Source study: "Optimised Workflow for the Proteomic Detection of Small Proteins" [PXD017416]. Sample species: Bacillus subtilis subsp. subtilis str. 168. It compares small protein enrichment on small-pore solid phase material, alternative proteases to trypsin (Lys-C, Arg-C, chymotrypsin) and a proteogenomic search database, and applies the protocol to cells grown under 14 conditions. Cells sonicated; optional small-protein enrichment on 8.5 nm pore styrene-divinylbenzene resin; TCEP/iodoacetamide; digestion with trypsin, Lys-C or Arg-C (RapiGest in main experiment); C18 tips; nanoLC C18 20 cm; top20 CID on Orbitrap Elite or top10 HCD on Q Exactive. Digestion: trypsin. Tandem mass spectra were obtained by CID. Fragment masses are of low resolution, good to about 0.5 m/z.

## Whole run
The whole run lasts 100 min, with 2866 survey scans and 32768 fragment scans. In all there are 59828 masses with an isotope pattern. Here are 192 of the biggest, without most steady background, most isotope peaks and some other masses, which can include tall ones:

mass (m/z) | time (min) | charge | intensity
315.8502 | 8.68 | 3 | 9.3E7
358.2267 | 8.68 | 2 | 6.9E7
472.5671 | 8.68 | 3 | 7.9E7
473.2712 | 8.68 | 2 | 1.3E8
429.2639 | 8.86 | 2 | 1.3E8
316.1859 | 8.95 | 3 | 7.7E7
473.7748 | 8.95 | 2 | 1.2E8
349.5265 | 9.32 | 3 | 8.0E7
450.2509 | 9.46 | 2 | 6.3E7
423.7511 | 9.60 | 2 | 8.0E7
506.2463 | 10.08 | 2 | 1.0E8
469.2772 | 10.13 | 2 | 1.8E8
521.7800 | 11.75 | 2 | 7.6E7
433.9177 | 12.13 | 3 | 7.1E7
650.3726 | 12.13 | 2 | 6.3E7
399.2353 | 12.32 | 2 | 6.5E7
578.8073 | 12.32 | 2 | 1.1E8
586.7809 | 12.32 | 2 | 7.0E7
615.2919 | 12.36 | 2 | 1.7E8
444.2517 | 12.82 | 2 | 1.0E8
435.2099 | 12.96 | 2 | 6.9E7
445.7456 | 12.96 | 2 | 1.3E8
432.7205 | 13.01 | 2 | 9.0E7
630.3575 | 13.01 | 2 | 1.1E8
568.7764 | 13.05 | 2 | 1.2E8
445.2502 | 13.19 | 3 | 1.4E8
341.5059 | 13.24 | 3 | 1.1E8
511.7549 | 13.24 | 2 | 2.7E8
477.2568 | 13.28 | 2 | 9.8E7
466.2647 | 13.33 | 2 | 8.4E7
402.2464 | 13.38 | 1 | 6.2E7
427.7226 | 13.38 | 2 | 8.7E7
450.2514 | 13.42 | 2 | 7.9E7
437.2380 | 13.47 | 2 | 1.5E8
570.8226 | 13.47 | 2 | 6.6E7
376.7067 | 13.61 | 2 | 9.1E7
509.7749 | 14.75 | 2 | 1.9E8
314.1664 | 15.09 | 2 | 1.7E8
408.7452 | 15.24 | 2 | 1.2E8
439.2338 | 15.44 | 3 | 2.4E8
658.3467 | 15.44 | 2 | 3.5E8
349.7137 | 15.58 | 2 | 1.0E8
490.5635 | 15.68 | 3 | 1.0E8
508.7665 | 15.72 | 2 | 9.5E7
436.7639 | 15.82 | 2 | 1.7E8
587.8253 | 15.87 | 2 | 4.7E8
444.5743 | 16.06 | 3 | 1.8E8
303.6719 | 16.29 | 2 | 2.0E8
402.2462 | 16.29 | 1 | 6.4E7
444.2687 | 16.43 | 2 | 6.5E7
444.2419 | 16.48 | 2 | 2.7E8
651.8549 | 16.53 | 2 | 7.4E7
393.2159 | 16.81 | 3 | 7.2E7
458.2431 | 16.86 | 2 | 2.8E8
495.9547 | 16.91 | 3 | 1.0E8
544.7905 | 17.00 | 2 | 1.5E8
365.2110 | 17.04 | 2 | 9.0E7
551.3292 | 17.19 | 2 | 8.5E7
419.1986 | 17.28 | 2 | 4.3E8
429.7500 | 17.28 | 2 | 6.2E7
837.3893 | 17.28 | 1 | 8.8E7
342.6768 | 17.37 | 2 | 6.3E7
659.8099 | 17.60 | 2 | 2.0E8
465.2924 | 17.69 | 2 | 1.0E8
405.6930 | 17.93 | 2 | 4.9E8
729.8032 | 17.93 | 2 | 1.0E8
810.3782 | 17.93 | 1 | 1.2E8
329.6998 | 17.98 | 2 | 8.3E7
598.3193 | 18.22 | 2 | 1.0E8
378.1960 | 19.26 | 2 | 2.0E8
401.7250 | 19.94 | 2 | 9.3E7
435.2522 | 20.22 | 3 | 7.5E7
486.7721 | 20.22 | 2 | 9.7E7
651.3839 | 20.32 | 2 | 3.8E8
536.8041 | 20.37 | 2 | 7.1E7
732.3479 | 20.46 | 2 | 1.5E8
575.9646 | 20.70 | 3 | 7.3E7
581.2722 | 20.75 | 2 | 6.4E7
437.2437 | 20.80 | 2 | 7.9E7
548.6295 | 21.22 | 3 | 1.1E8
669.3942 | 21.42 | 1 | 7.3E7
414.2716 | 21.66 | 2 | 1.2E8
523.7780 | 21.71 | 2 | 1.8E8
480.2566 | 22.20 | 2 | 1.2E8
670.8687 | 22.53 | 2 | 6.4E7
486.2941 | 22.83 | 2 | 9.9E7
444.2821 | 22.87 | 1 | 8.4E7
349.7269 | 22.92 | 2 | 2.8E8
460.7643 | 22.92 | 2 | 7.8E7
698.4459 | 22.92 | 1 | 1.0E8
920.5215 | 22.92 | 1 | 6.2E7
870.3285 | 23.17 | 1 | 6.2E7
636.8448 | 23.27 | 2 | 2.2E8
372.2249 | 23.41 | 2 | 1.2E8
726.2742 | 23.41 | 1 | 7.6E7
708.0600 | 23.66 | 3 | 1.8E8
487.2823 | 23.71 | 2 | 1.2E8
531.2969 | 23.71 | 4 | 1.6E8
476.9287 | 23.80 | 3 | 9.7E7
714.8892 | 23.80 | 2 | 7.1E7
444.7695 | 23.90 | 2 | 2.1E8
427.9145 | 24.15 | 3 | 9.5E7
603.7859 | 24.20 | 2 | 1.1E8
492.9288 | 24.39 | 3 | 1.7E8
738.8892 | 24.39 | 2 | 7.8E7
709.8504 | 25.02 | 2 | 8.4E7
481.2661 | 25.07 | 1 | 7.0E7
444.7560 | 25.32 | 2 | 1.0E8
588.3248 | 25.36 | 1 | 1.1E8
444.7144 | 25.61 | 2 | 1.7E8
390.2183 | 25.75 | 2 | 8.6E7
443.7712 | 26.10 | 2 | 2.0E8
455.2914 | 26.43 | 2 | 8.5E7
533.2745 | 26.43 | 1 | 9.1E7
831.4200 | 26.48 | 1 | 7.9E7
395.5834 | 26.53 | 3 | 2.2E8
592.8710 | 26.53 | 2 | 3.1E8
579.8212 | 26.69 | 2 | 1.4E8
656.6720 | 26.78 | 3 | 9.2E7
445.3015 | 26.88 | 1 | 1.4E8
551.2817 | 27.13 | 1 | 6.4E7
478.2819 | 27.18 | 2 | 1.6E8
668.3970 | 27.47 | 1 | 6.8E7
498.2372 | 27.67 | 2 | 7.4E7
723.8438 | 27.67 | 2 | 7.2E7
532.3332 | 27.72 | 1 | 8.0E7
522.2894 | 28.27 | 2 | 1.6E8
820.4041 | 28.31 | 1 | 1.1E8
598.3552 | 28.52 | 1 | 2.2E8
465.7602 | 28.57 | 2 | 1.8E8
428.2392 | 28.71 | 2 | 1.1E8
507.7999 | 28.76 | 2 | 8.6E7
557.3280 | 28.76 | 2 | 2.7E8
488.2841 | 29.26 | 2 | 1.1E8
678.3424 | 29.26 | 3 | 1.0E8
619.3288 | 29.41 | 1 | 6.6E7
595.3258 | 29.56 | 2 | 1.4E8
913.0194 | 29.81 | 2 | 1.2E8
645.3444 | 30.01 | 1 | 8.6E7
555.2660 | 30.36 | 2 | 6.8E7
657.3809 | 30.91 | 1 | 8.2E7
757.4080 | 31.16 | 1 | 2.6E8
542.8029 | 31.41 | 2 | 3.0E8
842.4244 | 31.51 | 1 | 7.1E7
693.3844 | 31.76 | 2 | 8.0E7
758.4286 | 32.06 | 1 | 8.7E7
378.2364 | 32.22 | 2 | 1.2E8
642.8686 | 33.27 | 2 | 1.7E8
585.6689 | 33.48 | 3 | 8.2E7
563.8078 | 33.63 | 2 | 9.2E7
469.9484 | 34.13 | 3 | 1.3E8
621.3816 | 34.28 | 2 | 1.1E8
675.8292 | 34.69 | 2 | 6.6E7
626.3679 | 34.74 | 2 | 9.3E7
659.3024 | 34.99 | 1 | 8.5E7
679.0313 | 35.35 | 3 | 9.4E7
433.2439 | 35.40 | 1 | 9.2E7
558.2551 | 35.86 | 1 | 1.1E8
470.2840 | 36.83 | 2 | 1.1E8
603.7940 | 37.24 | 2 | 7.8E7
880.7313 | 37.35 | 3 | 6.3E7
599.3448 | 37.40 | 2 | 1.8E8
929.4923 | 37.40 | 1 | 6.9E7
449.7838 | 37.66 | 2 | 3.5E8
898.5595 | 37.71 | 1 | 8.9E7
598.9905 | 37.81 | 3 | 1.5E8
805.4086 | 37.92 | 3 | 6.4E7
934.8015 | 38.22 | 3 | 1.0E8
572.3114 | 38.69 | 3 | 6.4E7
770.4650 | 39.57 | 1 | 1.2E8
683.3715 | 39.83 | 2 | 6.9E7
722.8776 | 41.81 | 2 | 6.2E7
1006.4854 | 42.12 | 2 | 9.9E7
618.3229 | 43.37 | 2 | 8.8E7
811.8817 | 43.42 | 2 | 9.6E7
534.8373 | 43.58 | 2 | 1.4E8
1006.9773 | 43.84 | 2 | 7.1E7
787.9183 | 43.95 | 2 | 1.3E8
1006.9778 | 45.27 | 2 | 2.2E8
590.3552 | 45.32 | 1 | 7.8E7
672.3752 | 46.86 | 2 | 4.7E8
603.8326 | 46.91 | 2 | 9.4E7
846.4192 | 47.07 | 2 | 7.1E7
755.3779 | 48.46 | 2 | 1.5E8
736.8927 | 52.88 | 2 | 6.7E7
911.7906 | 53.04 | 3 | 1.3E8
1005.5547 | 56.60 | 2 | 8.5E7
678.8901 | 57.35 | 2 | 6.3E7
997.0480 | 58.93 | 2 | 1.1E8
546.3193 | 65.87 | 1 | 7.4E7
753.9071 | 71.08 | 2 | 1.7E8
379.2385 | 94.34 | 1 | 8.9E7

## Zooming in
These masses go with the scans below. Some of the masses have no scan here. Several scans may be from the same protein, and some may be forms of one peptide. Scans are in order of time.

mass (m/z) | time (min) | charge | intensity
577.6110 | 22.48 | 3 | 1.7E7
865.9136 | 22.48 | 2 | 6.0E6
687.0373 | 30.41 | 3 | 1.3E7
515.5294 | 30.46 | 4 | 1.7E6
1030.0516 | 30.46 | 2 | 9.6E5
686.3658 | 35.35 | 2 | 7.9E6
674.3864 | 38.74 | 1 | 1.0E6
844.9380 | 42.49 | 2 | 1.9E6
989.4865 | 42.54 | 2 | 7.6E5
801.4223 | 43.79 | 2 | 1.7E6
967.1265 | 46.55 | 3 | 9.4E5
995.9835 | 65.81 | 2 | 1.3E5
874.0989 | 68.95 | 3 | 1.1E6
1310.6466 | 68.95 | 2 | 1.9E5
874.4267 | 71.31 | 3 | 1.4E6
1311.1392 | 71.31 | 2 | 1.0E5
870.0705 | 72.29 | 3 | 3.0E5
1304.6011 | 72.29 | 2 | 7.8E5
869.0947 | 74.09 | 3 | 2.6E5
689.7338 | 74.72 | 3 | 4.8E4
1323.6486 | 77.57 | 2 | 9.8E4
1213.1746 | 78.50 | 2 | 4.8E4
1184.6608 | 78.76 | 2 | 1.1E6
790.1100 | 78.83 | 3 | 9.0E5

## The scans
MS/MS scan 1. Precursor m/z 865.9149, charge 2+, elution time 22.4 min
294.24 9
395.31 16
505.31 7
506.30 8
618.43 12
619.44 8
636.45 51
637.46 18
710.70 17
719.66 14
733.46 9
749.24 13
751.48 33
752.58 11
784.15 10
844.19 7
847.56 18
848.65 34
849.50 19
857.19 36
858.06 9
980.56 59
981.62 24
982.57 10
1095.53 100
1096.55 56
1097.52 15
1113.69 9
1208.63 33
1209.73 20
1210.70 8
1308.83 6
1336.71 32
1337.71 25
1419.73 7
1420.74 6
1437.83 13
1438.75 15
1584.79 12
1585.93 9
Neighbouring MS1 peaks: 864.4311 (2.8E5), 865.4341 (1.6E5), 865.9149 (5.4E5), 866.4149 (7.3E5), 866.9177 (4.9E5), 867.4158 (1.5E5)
Top hit: YAGAVRSC[+57.0215]DDIQTFK
Posterior probability: 99%
Explained peaks:
294.24  y2
395.31  y3
505.31  y4-H2O
506.30  y4-NH3
618.43  b6
636.45  y5
637.46  y5 iso1
719.66  b13^2+
733.46  y6-H2O
749.24  y13^2+
751.48  y6
752.58  y6 iso1
847.56  b8-H2O
857.19  precursor-H2O^2+
980.56  b9
981.62  b9 iso1
1095.53  b10
1096.55  b10 iso1
1113.69  y9
1208.63  b11
1209.73  b11 iso1
1308.83  a12
1336.71  b12
1337.71  b12 iso1
1419.73  b13-H2O
1437.83  b13
1438.75  b13 iso1
1584.79  b14
1585.93  b14 iso1

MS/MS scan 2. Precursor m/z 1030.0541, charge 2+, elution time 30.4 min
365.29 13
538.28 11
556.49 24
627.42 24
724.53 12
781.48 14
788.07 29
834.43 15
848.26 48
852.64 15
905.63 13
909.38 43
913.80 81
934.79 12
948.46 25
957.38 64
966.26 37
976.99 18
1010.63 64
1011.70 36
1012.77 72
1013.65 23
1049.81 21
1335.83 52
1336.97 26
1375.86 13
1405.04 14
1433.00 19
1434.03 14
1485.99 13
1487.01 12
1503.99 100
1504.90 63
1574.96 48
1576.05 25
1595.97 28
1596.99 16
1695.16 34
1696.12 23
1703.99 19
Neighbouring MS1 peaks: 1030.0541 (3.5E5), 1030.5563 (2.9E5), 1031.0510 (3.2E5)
Top hit: NKLEAPAPIDRNIYVMSK
Posterior probability: 98%
Explained peaks:
365.29  y3
538.28  b5-H2O
556.49  b5
627.42  y5
724.53  b7
788.07  y14^2+
848.26  b15^2+
852.64  y15^2+
909.38  y16^2+
913.80  b16^2+
934.79  b9
957.38  b17^2+
1010.63  y8
1011.70  y8 iso1
1049.81  b10
1335.83  y11
1336.97  y11 iso1
1433.00  b13
1434.03  b13 iso1
1485.99  y13-H2O
1487.01  y13-H2O iso1
1503.99  y13
1504.90  y13 iso1
1574.96  y14
1576.05  y14 iso1
1595.97  b14
1596.99  b14 iso1
1695.16  b15
1696.12  b15 iso1
1703.99  y15

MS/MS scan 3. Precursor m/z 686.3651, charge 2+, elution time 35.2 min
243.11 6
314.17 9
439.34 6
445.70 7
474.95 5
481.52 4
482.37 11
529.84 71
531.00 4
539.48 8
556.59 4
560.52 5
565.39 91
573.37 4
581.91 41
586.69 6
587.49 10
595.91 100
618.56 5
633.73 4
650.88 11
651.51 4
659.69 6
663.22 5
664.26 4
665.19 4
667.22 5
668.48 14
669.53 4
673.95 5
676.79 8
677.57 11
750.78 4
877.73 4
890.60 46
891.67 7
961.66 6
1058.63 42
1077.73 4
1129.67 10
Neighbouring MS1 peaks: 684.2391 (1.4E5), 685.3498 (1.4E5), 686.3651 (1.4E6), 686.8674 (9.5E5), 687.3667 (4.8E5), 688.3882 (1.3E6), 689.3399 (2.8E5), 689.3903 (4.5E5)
Top hit: LEAPAPIDRNIY
Posterior probability: 99%
Explained peaks:
243.11  b2
314.17  b3
481.52  y8^2+
482.37  b5
529.84  y9^2+
565.39  y4
595.91  b11^2+
677.57  precursor-H2O^2+
890.60  y7
891.67  y7 iso1
961.66  y8
1058.63  y9
1077.73  b10
1129.67  y10

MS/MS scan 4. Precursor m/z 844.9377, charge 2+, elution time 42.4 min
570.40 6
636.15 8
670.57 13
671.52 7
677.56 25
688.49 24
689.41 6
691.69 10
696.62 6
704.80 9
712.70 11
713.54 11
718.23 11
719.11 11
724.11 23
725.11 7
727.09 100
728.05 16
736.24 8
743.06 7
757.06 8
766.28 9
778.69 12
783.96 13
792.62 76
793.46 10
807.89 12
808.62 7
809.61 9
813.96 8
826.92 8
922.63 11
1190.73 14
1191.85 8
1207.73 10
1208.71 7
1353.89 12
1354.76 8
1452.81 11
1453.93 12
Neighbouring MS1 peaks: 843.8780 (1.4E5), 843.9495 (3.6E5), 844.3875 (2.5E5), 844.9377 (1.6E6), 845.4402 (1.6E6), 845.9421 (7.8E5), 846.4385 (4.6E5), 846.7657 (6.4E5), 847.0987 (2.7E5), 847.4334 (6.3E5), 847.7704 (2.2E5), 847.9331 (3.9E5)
Top hit: LEAPAPIDRNIYVMS
Posterior probability: 99%
Explained peaks:
677.56  b12^2+
688.49  y12^2+
724.11  y13^2+
727.09  b13^2+
792.62  b14^2+
1190.73  b11
1191.85  b11 iso1
1207.73  y10
1208.71  y10 iso1
1353.89  b12
1354.76  b12 iso1
1452.81  b13
1453.93  b13 iso1

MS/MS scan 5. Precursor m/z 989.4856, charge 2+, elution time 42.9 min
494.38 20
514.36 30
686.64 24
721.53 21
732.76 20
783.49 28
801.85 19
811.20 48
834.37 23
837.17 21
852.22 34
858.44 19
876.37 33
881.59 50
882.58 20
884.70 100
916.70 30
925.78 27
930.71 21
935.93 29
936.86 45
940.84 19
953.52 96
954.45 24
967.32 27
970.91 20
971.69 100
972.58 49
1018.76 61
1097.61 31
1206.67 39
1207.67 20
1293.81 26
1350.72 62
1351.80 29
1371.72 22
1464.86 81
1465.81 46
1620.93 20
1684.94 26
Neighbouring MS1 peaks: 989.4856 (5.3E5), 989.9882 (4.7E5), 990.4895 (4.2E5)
Top hit: PLFGVNGSGMHC[+57.0215]NLSLFK
Posterior probability: 99%
Explained peaks:
494.38  y4
514.36  b5
686.64  b13^2+
721.53  y6
811.20  y15^2+
881.59  y7
882.58  y7 iso1
884.70  y16^2+
916.70  b17^2+
1018.76  y8
1097.61  b11
1206.67  y10
1207.67  y10 iso1
1293.81  y11
1350.72  y12
1351.80  y12 iso1
1371.72  b13
1464.86  y13
1465.81  y13 iso1
1620.93  y15
1684.94  b16

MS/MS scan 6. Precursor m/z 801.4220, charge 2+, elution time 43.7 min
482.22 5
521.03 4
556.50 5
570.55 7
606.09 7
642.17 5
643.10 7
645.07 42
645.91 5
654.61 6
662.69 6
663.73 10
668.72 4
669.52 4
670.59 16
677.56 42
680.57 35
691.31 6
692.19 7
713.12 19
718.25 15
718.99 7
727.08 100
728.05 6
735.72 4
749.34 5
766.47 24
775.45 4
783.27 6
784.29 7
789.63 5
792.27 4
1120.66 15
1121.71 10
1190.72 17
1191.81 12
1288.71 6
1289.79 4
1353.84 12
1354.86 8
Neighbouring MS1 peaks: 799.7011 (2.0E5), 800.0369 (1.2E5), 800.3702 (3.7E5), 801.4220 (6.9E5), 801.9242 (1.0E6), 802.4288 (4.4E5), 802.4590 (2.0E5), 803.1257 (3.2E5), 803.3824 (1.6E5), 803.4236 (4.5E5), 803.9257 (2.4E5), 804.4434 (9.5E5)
Against scan 4, the neutral mass is about 87.03 Da lighter. Recurring here: scan 4's b11, b12, b12^2+ and b13^2+. Moved by the same mass, divided by the ion's charge: that scan's y10 to 1120.66 (y9 here), y12^2+ to 645.07 (y11^2+ here), y13^2+ to 680.57 (y12^2+ here).
Top hit: LEAPAPIDRNIYVM
Posterior probability: 99%
Explained peaks:
482.22  b5
645.07  y11^2+
677.56  b12^2+
680.57  y12^2+
727.08  b13^2+
789.63  b8-H2O
1120.66  y9
1121.71  y9 iso1
1190.72  b11
1288.71  y11
1289.79  y11 iso1
1353.84  b12
1354.86  b12 iso1

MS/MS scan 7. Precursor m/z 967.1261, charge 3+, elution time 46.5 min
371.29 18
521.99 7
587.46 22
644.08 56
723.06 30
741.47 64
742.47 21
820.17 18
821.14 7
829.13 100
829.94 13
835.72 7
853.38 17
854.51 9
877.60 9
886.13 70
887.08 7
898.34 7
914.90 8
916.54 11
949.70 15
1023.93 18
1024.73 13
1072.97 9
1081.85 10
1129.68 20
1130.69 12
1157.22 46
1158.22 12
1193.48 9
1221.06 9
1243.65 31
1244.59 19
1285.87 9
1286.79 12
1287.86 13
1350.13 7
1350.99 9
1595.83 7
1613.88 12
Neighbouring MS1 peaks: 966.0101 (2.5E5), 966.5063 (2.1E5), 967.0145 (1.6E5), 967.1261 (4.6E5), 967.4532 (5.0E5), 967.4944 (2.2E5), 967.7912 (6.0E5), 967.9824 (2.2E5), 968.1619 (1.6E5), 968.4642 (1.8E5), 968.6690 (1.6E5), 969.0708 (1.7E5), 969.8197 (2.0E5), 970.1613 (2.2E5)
Top hit: VARFIC[+47.9847]DIYNPDGTPFEGDPRNNLK
Posterior probability: 40%
Explained peaks:
371.29  y6^2+
521.99  y9^2+
587.46  b5
644.08  y11^2+
723.06  y13^2+
741.47  y6
742.47  y6 iso1
820.17  y15-H2O^2+
829.13  y15^2+
853.38  b7
854.51  b7 iso1
886.13  y16^2+
1023.93  y18^2+
1072.97  y19-H2O^2+ or y19-NH3^2+
1081.85  y19^2+
1129.68  b9
1130.69  b9 iso1
1157.22  y20^2+
1243.65  b10
1244.59  b10 iso1
1286.79  y11
1595.83  b14-H2O
1613.88  b14

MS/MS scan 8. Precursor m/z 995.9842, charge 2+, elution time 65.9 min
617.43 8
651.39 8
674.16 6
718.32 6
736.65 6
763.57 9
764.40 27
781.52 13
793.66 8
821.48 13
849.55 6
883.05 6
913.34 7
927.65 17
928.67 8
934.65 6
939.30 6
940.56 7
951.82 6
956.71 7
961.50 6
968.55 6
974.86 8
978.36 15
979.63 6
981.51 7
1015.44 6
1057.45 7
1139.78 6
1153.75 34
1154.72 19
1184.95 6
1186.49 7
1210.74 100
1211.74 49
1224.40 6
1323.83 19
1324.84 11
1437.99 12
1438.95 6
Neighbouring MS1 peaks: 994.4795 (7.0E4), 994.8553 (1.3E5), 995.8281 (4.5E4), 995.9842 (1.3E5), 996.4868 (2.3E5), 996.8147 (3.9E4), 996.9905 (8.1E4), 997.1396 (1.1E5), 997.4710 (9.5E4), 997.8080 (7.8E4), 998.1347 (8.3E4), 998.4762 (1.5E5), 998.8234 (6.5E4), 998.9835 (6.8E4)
Top hit: GFSDFNLGPEPEFFLFK
Posterior probability: 90%
Explained peaks:
651.39  b6-NH3
763.57  b7-H2O
764.40  b7-NH3
781.52  b7
821.48  b8-NH3
927.65  y7
928.67  y7 iso1
1153.75  y9
1154.72  y9 iso1
1210.74  y10
1211.74  y10 iso1
1323.83  y11
1324.84  y11 iso1
1437.99  y12
1438.95  y12 iso1

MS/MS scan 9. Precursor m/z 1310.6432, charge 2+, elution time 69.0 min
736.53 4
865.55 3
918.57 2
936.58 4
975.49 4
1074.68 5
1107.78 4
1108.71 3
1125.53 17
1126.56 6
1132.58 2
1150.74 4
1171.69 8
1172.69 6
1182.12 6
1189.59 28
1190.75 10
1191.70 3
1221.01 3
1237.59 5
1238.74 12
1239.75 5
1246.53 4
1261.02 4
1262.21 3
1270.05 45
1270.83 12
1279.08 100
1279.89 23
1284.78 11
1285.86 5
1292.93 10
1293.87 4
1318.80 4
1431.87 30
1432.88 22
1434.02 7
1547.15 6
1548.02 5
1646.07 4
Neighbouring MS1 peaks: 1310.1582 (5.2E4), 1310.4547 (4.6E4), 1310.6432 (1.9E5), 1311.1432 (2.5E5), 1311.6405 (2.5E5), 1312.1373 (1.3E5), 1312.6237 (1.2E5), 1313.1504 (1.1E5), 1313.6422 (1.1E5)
Top hit: EERM[+15.9949]ENGIVDLPATLAEALEEFK
Posterior probability: 90%
Explained peaks:
736.53  y6
865.55  y7
918.57  y8-H2O
936.58  y8
975.49  b8
1074.68  b9
1132.58  y10-H2O
1150.74  y10
1171.69  b10-H2O
1189.59  b10
1190.75  b10 iso1
1284.78  b11-H2O
1285.86  b11-H2O iso1
1318.80  y12
1431.87  y13
1432.88  y13 iso1
1646.07  y15

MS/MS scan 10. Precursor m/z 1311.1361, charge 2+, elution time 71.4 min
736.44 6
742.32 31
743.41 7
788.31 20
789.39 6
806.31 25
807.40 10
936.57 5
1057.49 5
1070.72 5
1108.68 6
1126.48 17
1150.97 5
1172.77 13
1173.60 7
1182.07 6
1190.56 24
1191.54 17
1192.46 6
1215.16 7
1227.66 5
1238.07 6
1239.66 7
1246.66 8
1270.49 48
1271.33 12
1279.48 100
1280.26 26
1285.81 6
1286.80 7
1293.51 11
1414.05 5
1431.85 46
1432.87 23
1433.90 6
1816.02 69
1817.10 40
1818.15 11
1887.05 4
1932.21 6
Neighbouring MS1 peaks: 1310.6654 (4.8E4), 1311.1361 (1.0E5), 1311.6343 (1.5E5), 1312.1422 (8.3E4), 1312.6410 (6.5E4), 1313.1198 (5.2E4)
Against scan 9, the neutral mass is about 0.99 Da heavier. Shared peaks include that scan's y6, y8 and y13.
Top hit: EERM[+15.9949]EN[+0.9840]GIVDLPATLAEALEEFK
Posterior probability: 90%
Explained peaks:
736.44  y6
788.31  b6-H2O
806.31  b6
807.40  b6 iso1
936.57  y8
1057.49  b9-H2O
1172.77  b10-H2O
1182.07  y21^2+
1190.56  b10
1191.54  b10 iso1
1246.66  y22^2+
1285.81  b11-H2O
1286.80  b11-NH3
1431.85  y13
1432.87  y13 iso1
1816.02  y17
1817.10  y17 iso1

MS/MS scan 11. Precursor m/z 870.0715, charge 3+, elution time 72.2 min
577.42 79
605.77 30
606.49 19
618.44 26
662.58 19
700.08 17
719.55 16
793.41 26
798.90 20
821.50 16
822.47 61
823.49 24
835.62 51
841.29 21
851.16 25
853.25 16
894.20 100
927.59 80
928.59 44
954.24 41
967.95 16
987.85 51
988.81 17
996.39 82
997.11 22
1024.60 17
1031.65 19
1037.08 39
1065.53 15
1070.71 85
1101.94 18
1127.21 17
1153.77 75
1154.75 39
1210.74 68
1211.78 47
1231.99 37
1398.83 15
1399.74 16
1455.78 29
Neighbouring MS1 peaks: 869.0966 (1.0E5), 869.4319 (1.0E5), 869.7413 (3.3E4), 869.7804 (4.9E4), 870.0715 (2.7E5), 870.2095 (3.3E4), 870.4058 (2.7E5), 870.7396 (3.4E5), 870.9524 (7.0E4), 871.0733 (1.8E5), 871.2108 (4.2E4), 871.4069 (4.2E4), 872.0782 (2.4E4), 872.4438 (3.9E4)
Relative to scan 8, this peptide measures about 617.24 Da heavier. Recurring here: scan 8's y7, y9 and y10. Shifted by that mass: scan 8's b7 to 1398.83 (b12 here).
Top hit: EMEDLGFSDFNLGPEPEFFLFK
Posterior probability: 90%
Explained peaks:
577.42  y9^2+
618.44  b5
662.58  y11^2+
700.08  b12^2+
719.55  y12^2+ or b13-H2O^2+
822.47  b7
823.49  b7 iso1
894.20  y15^2+
927.59  y7
928.59  y7 iso1
967.95  y16^2+
996.39  y17^2+
1024.60  b9
1101.94  b19^2+ or y19-NH3^2+
1153.77  y9
1154.75  y9 iso1
1210.74  y10
1211.78  y10 iso1
1231.99  b21^2+
1398.83  b12
1399.74  b12 iso1
1455.78  b13

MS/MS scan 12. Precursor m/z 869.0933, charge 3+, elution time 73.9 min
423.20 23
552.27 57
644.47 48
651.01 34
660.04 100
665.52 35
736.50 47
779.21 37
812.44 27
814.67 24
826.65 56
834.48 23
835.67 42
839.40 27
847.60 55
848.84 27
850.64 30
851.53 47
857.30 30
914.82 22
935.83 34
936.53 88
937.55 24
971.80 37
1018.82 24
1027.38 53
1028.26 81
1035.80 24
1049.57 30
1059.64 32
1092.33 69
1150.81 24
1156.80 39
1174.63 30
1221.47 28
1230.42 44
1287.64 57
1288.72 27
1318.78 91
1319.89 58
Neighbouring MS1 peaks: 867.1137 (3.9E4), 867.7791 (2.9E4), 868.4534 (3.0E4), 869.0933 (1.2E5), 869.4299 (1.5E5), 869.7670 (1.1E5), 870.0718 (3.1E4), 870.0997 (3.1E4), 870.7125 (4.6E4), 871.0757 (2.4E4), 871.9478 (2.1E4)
Compared with scan 10, the neutral mass is about 16.00 Da lighter. Recurring here: scan 10's y6 and y8. Moved by the same mass: scan 10's b10 to 1174.63.
Top hit: EERMEN[+0.9840]GIVDLPATLAEALEEFK
Posterior probability: 85%
Explained peaks:
423.20  y3
552.27  y4
644.47  b11^2+
660.04  y12^2+
665.52  y5
736.50  y6
779.21  b14^2+
814.67  y15-H2O^2+
835.67  b15^2+
847.60  b7
935.83  b17^2+
936.53  y8
937.55  y8 iso1
1018.82  b19-H2O^2+
1027.38  b19^2+
1049.57  y9
1059.64  b9
1092.33  b20^2+
1150.81  y10
1156.80  b21^2+
1174.63  b10
1221.47  b22-H2O^2+ or y11
1230.42  b22^2+
1287.64  b11
1288.72  b11 iso1
1318.78  y12
1319.89  y12 iso1

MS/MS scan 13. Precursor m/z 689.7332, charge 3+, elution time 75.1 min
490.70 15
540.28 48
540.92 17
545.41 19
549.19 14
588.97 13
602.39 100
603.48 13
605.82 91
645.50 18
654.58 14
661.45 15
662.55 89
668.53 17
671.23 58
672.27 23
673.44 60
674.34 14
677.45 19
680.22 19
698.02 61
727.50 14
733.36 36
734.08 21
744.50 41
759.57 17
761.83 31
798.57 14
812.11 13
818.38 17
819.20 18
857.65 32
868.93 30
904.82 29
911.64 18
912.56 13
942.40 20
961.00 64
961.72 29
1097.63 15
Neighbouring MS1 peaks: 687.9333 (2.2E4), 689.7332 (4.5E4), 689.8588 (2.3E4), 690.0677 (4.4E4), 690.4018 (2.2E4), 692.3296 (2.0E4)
Top hit: PAANPYLALSVLLAAGLDGIK
Posterior probability: 90%
Explained peaks:
540.28  b11-H2O^2+
545.41  y5
602.39  y6
603.48  y6 iso1
605.82  b12^2+
662.55  b13^2+
671.23  y14^2+
673.44  y7
674.34  y7 iso1
698.02  b14^2+
733.36  b15^2+
744.50  y8
761.83  b16^2+
798.57  b8
857.65  y9 or y17^2+
904.82  b19^2+
911.64  b9
961.00  b20^2+
1097.63  b11

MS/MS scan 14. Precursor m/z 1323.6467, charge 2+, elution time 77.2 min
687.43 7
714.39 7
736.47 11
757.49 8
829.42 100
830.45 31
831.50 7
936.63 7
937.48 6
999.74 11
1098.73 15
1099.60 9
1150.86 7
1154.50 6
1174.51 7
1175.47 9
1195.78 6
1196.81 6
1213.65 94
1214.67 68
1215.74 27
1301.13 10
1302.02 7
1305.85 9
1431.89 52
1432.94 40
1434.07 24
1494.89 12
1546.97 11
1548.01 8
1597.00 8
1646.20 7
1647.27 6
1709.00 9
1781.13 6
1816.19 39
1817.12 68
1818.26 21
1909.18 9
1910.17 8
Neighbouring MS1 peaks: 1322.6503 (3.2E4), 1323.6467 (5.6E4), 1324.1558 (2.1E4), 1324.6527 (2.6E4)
Top hit: [+26.0157]-EERM[+15.9949]ENGIVDLPATLAEALEEFK
Posterior probability: 35%
Explained peaks:
736.47  y6
936.63  y8
1150.86  y10
1431.89  y13
1432.94  y13 iso1
1546.97  y14
1548.01  y14 iso1
1646.20  y15
1647.27  y15 iso1
1816.19  y17

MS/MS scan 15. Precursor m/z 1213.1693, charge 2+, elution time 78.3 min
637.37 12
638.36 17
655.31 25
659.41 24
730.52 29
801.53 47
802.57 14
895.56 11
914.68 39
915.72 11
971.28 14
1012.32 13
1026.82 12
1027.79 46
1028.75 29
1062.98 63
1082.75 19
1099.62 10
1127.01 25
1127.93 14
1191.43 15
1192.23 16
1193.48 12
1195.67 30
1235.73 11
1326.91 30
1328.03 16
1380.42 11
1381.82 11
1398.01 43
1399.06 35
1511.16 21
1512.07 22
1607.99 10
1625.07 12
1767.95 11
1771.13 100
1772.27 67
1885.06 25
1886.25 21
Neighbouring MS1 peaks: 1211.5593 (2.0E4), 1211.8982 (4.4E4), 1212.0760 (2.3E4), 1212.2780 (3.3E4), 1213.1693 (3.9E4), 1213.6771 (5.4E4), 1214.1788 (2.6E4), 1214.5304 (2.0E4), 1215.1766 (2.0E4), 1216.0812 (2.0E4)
Top hit: SVDPAANPYLALSVLLAAGLD[+57.0215]GIK
Posterior probability: 65%
Explained peaks:
637.37  b7-H2O
638.36  b7-NH3
655.31  b7
659.41  y6
730.52  y7
801.53  y8
802.57  y8 iso1
914.68  y9
1027.79  y10
1062.98  y21^2+
1082.75  b11-NH3
1099.62  b11
1127.01  y11
1127.93  y11 iso1
1195.67  b12-NH3
1326.91  y13
1328.03  y13 iso1
1381.82  b14-NH3
1398.01  y14
1399.06  y14 iso1
1511.16  y15
1512.07  b15
1607.99  b16-NH3
1625.07  b16
1771.13  y17
1772.27  y17 iso1
1885.06  y18
1886.25  y18 iso1

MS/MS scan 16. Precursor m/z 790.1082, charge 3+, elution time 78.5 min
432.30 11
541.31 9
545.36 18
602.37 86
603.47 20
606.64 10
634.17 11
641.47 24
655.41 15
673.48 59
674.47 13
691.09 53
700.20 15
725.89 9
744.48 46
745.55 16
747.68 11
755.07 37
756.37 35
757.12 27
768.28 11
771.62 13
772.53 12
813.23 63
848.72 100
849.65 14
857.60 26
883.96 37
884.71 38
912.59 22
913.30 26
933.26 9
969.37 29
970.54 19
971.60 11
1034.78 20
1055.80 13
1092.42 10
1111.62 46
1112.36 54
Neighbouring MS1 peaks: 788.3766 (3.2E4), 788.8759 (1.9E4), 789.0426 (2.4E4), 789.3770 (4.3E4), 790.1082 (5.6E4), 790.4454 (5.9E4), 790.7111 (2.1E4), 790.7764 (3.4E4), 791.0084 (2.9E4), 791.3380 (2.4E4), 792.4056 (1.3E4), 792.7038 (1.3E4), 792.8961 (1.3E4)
Relative to scan 13, the neutral mass is about 301.12 Da heavier. The peaks in common include that scan's y5, y6, y7 and y8. Moved by the same mass, divided by the ion's charge: scan 13's b12^2+ to 756.37 (b15^2+ here), b13^2+ to 813.23 (b16^2+ here), b14^2+ to 848.72 (b17^2+ here), b15^2+ to 883.96 (b18^2+ here), b16^2+ to 912.59 (b19^2+ here).
Top hit: SVDPAANPYLALSVLLAAGLDGIK
Posterior probability: 90%
Explained peaks:
432.30  y4
541.31  b6
545.36  y5
602.37  y6
603.47  y6 iso1
641.47  b13-H2O^2+
655.41  b7 or y7-H2O
673.48  y7
674.47  y7 iso1
691.09  b14-H2O^2+
700.20  b14^2+
744.48  y8
745.55  y8 iso1
747.68  b15-H2O^2+
756.37  b15^2+
813.23  b16^2+
848.72  b17^2+
857.60  y9
883.96  b18^2+
912.59  b19^2+
969.37  b20^2+
1111.62  b23^2+

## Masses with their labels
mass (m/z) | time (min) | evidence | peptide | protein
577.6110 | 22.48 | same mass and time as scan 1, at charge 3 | YAGAVRSC[+57.0215]DDIQTFK | glnA
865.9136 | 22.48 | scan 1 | YAGAVRSC[+57.0215]DDIQTFK | glnA
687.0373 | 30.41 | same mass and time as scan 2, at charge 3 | NKLEAPAPIDRNIYVMSK | glnA
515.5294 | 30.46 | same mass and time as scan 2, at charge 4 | NKLEAPAPIDRNIYVMSK | glnA
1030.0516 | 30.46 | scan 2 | NKLEAPAPIDRNIYVMSK | glnA
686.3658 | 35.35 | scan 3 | LEAPAPIDRNIY | glnA
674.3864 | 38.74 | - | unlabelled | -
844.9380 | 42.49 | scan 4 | LEAPAPIDRNIYVMS | glnA
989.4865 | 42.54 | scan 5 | PLFGVNGSGMHC[+57.0215]NLSLFK | glnA
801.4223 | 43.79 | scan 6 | LEAPAPIDRNIYVM | glnA
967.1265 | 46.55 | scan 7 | VARFIC[+47.9847]DIYNPDGTPFEGDPRNNLK (only a guess) | glnA, if the peptide is right
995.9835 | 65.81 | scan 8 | GFSDFNLGPEPEFFLFK | glnA
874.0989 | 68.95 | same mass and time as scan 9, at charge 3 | EERM[+15.9949]ENGIVDLPATLAEALEEFK | glnA
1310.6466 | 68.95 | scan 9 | EERM[+15.9949]ENGIVDLPATLAEALEEFK | glnA
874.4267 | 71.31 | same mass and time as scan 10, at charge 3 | EERM[+15.9949]EN[+0.9840]GIVDLPATLAEALEEFK | glnA
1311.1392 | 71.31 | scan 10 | EERM[+15.9949]EN[+0.9840]GIVDLPATLAEALEEFK | glnA
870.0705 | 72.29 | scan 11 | EMEDLGFSDFNLGPEPEFFLFK | glnA
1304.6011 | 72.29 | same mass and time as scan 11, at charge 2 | EMEDLGFSDFNLGPEPEFFLFK | glnA
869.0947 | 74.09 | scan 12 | EERMEN[+0.9840]GIVDLPATLAEALEEFK | glnA
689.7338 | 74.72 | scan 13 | PAANPYLALSVLLAAGLDGIK | glnA
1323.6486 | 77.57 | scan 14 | [+26.0157]-EERM[+15.9949]ENGIVDLPATLAEALEEFK (only a guess) | glnA, if the peptide is right
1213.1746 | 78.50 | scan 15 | SVDPAANPYLALSVLLAAGLD[+57.0215]GIK (uncertain) | glnA, if the peptide is right
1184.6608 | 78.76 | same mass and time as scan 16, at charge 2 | SVDPAANPYLALSVLLAAGLDGIK | glnA
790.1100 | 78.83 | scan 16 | SVDPAANPYLALSVLLAAGLDGIK | glnA

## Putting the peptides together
- Scans 1, 2, 3, 4, 5, 6, 8, 9, 10, 11, 12, 13 and 16: 11 peptides of Glutamine synthetase (glnA, P12425). These scans cover residues 118-139, 201-215, 235-252 and 336-400 of its 444 residues. Scans 7, 14 and 15 may belong here too.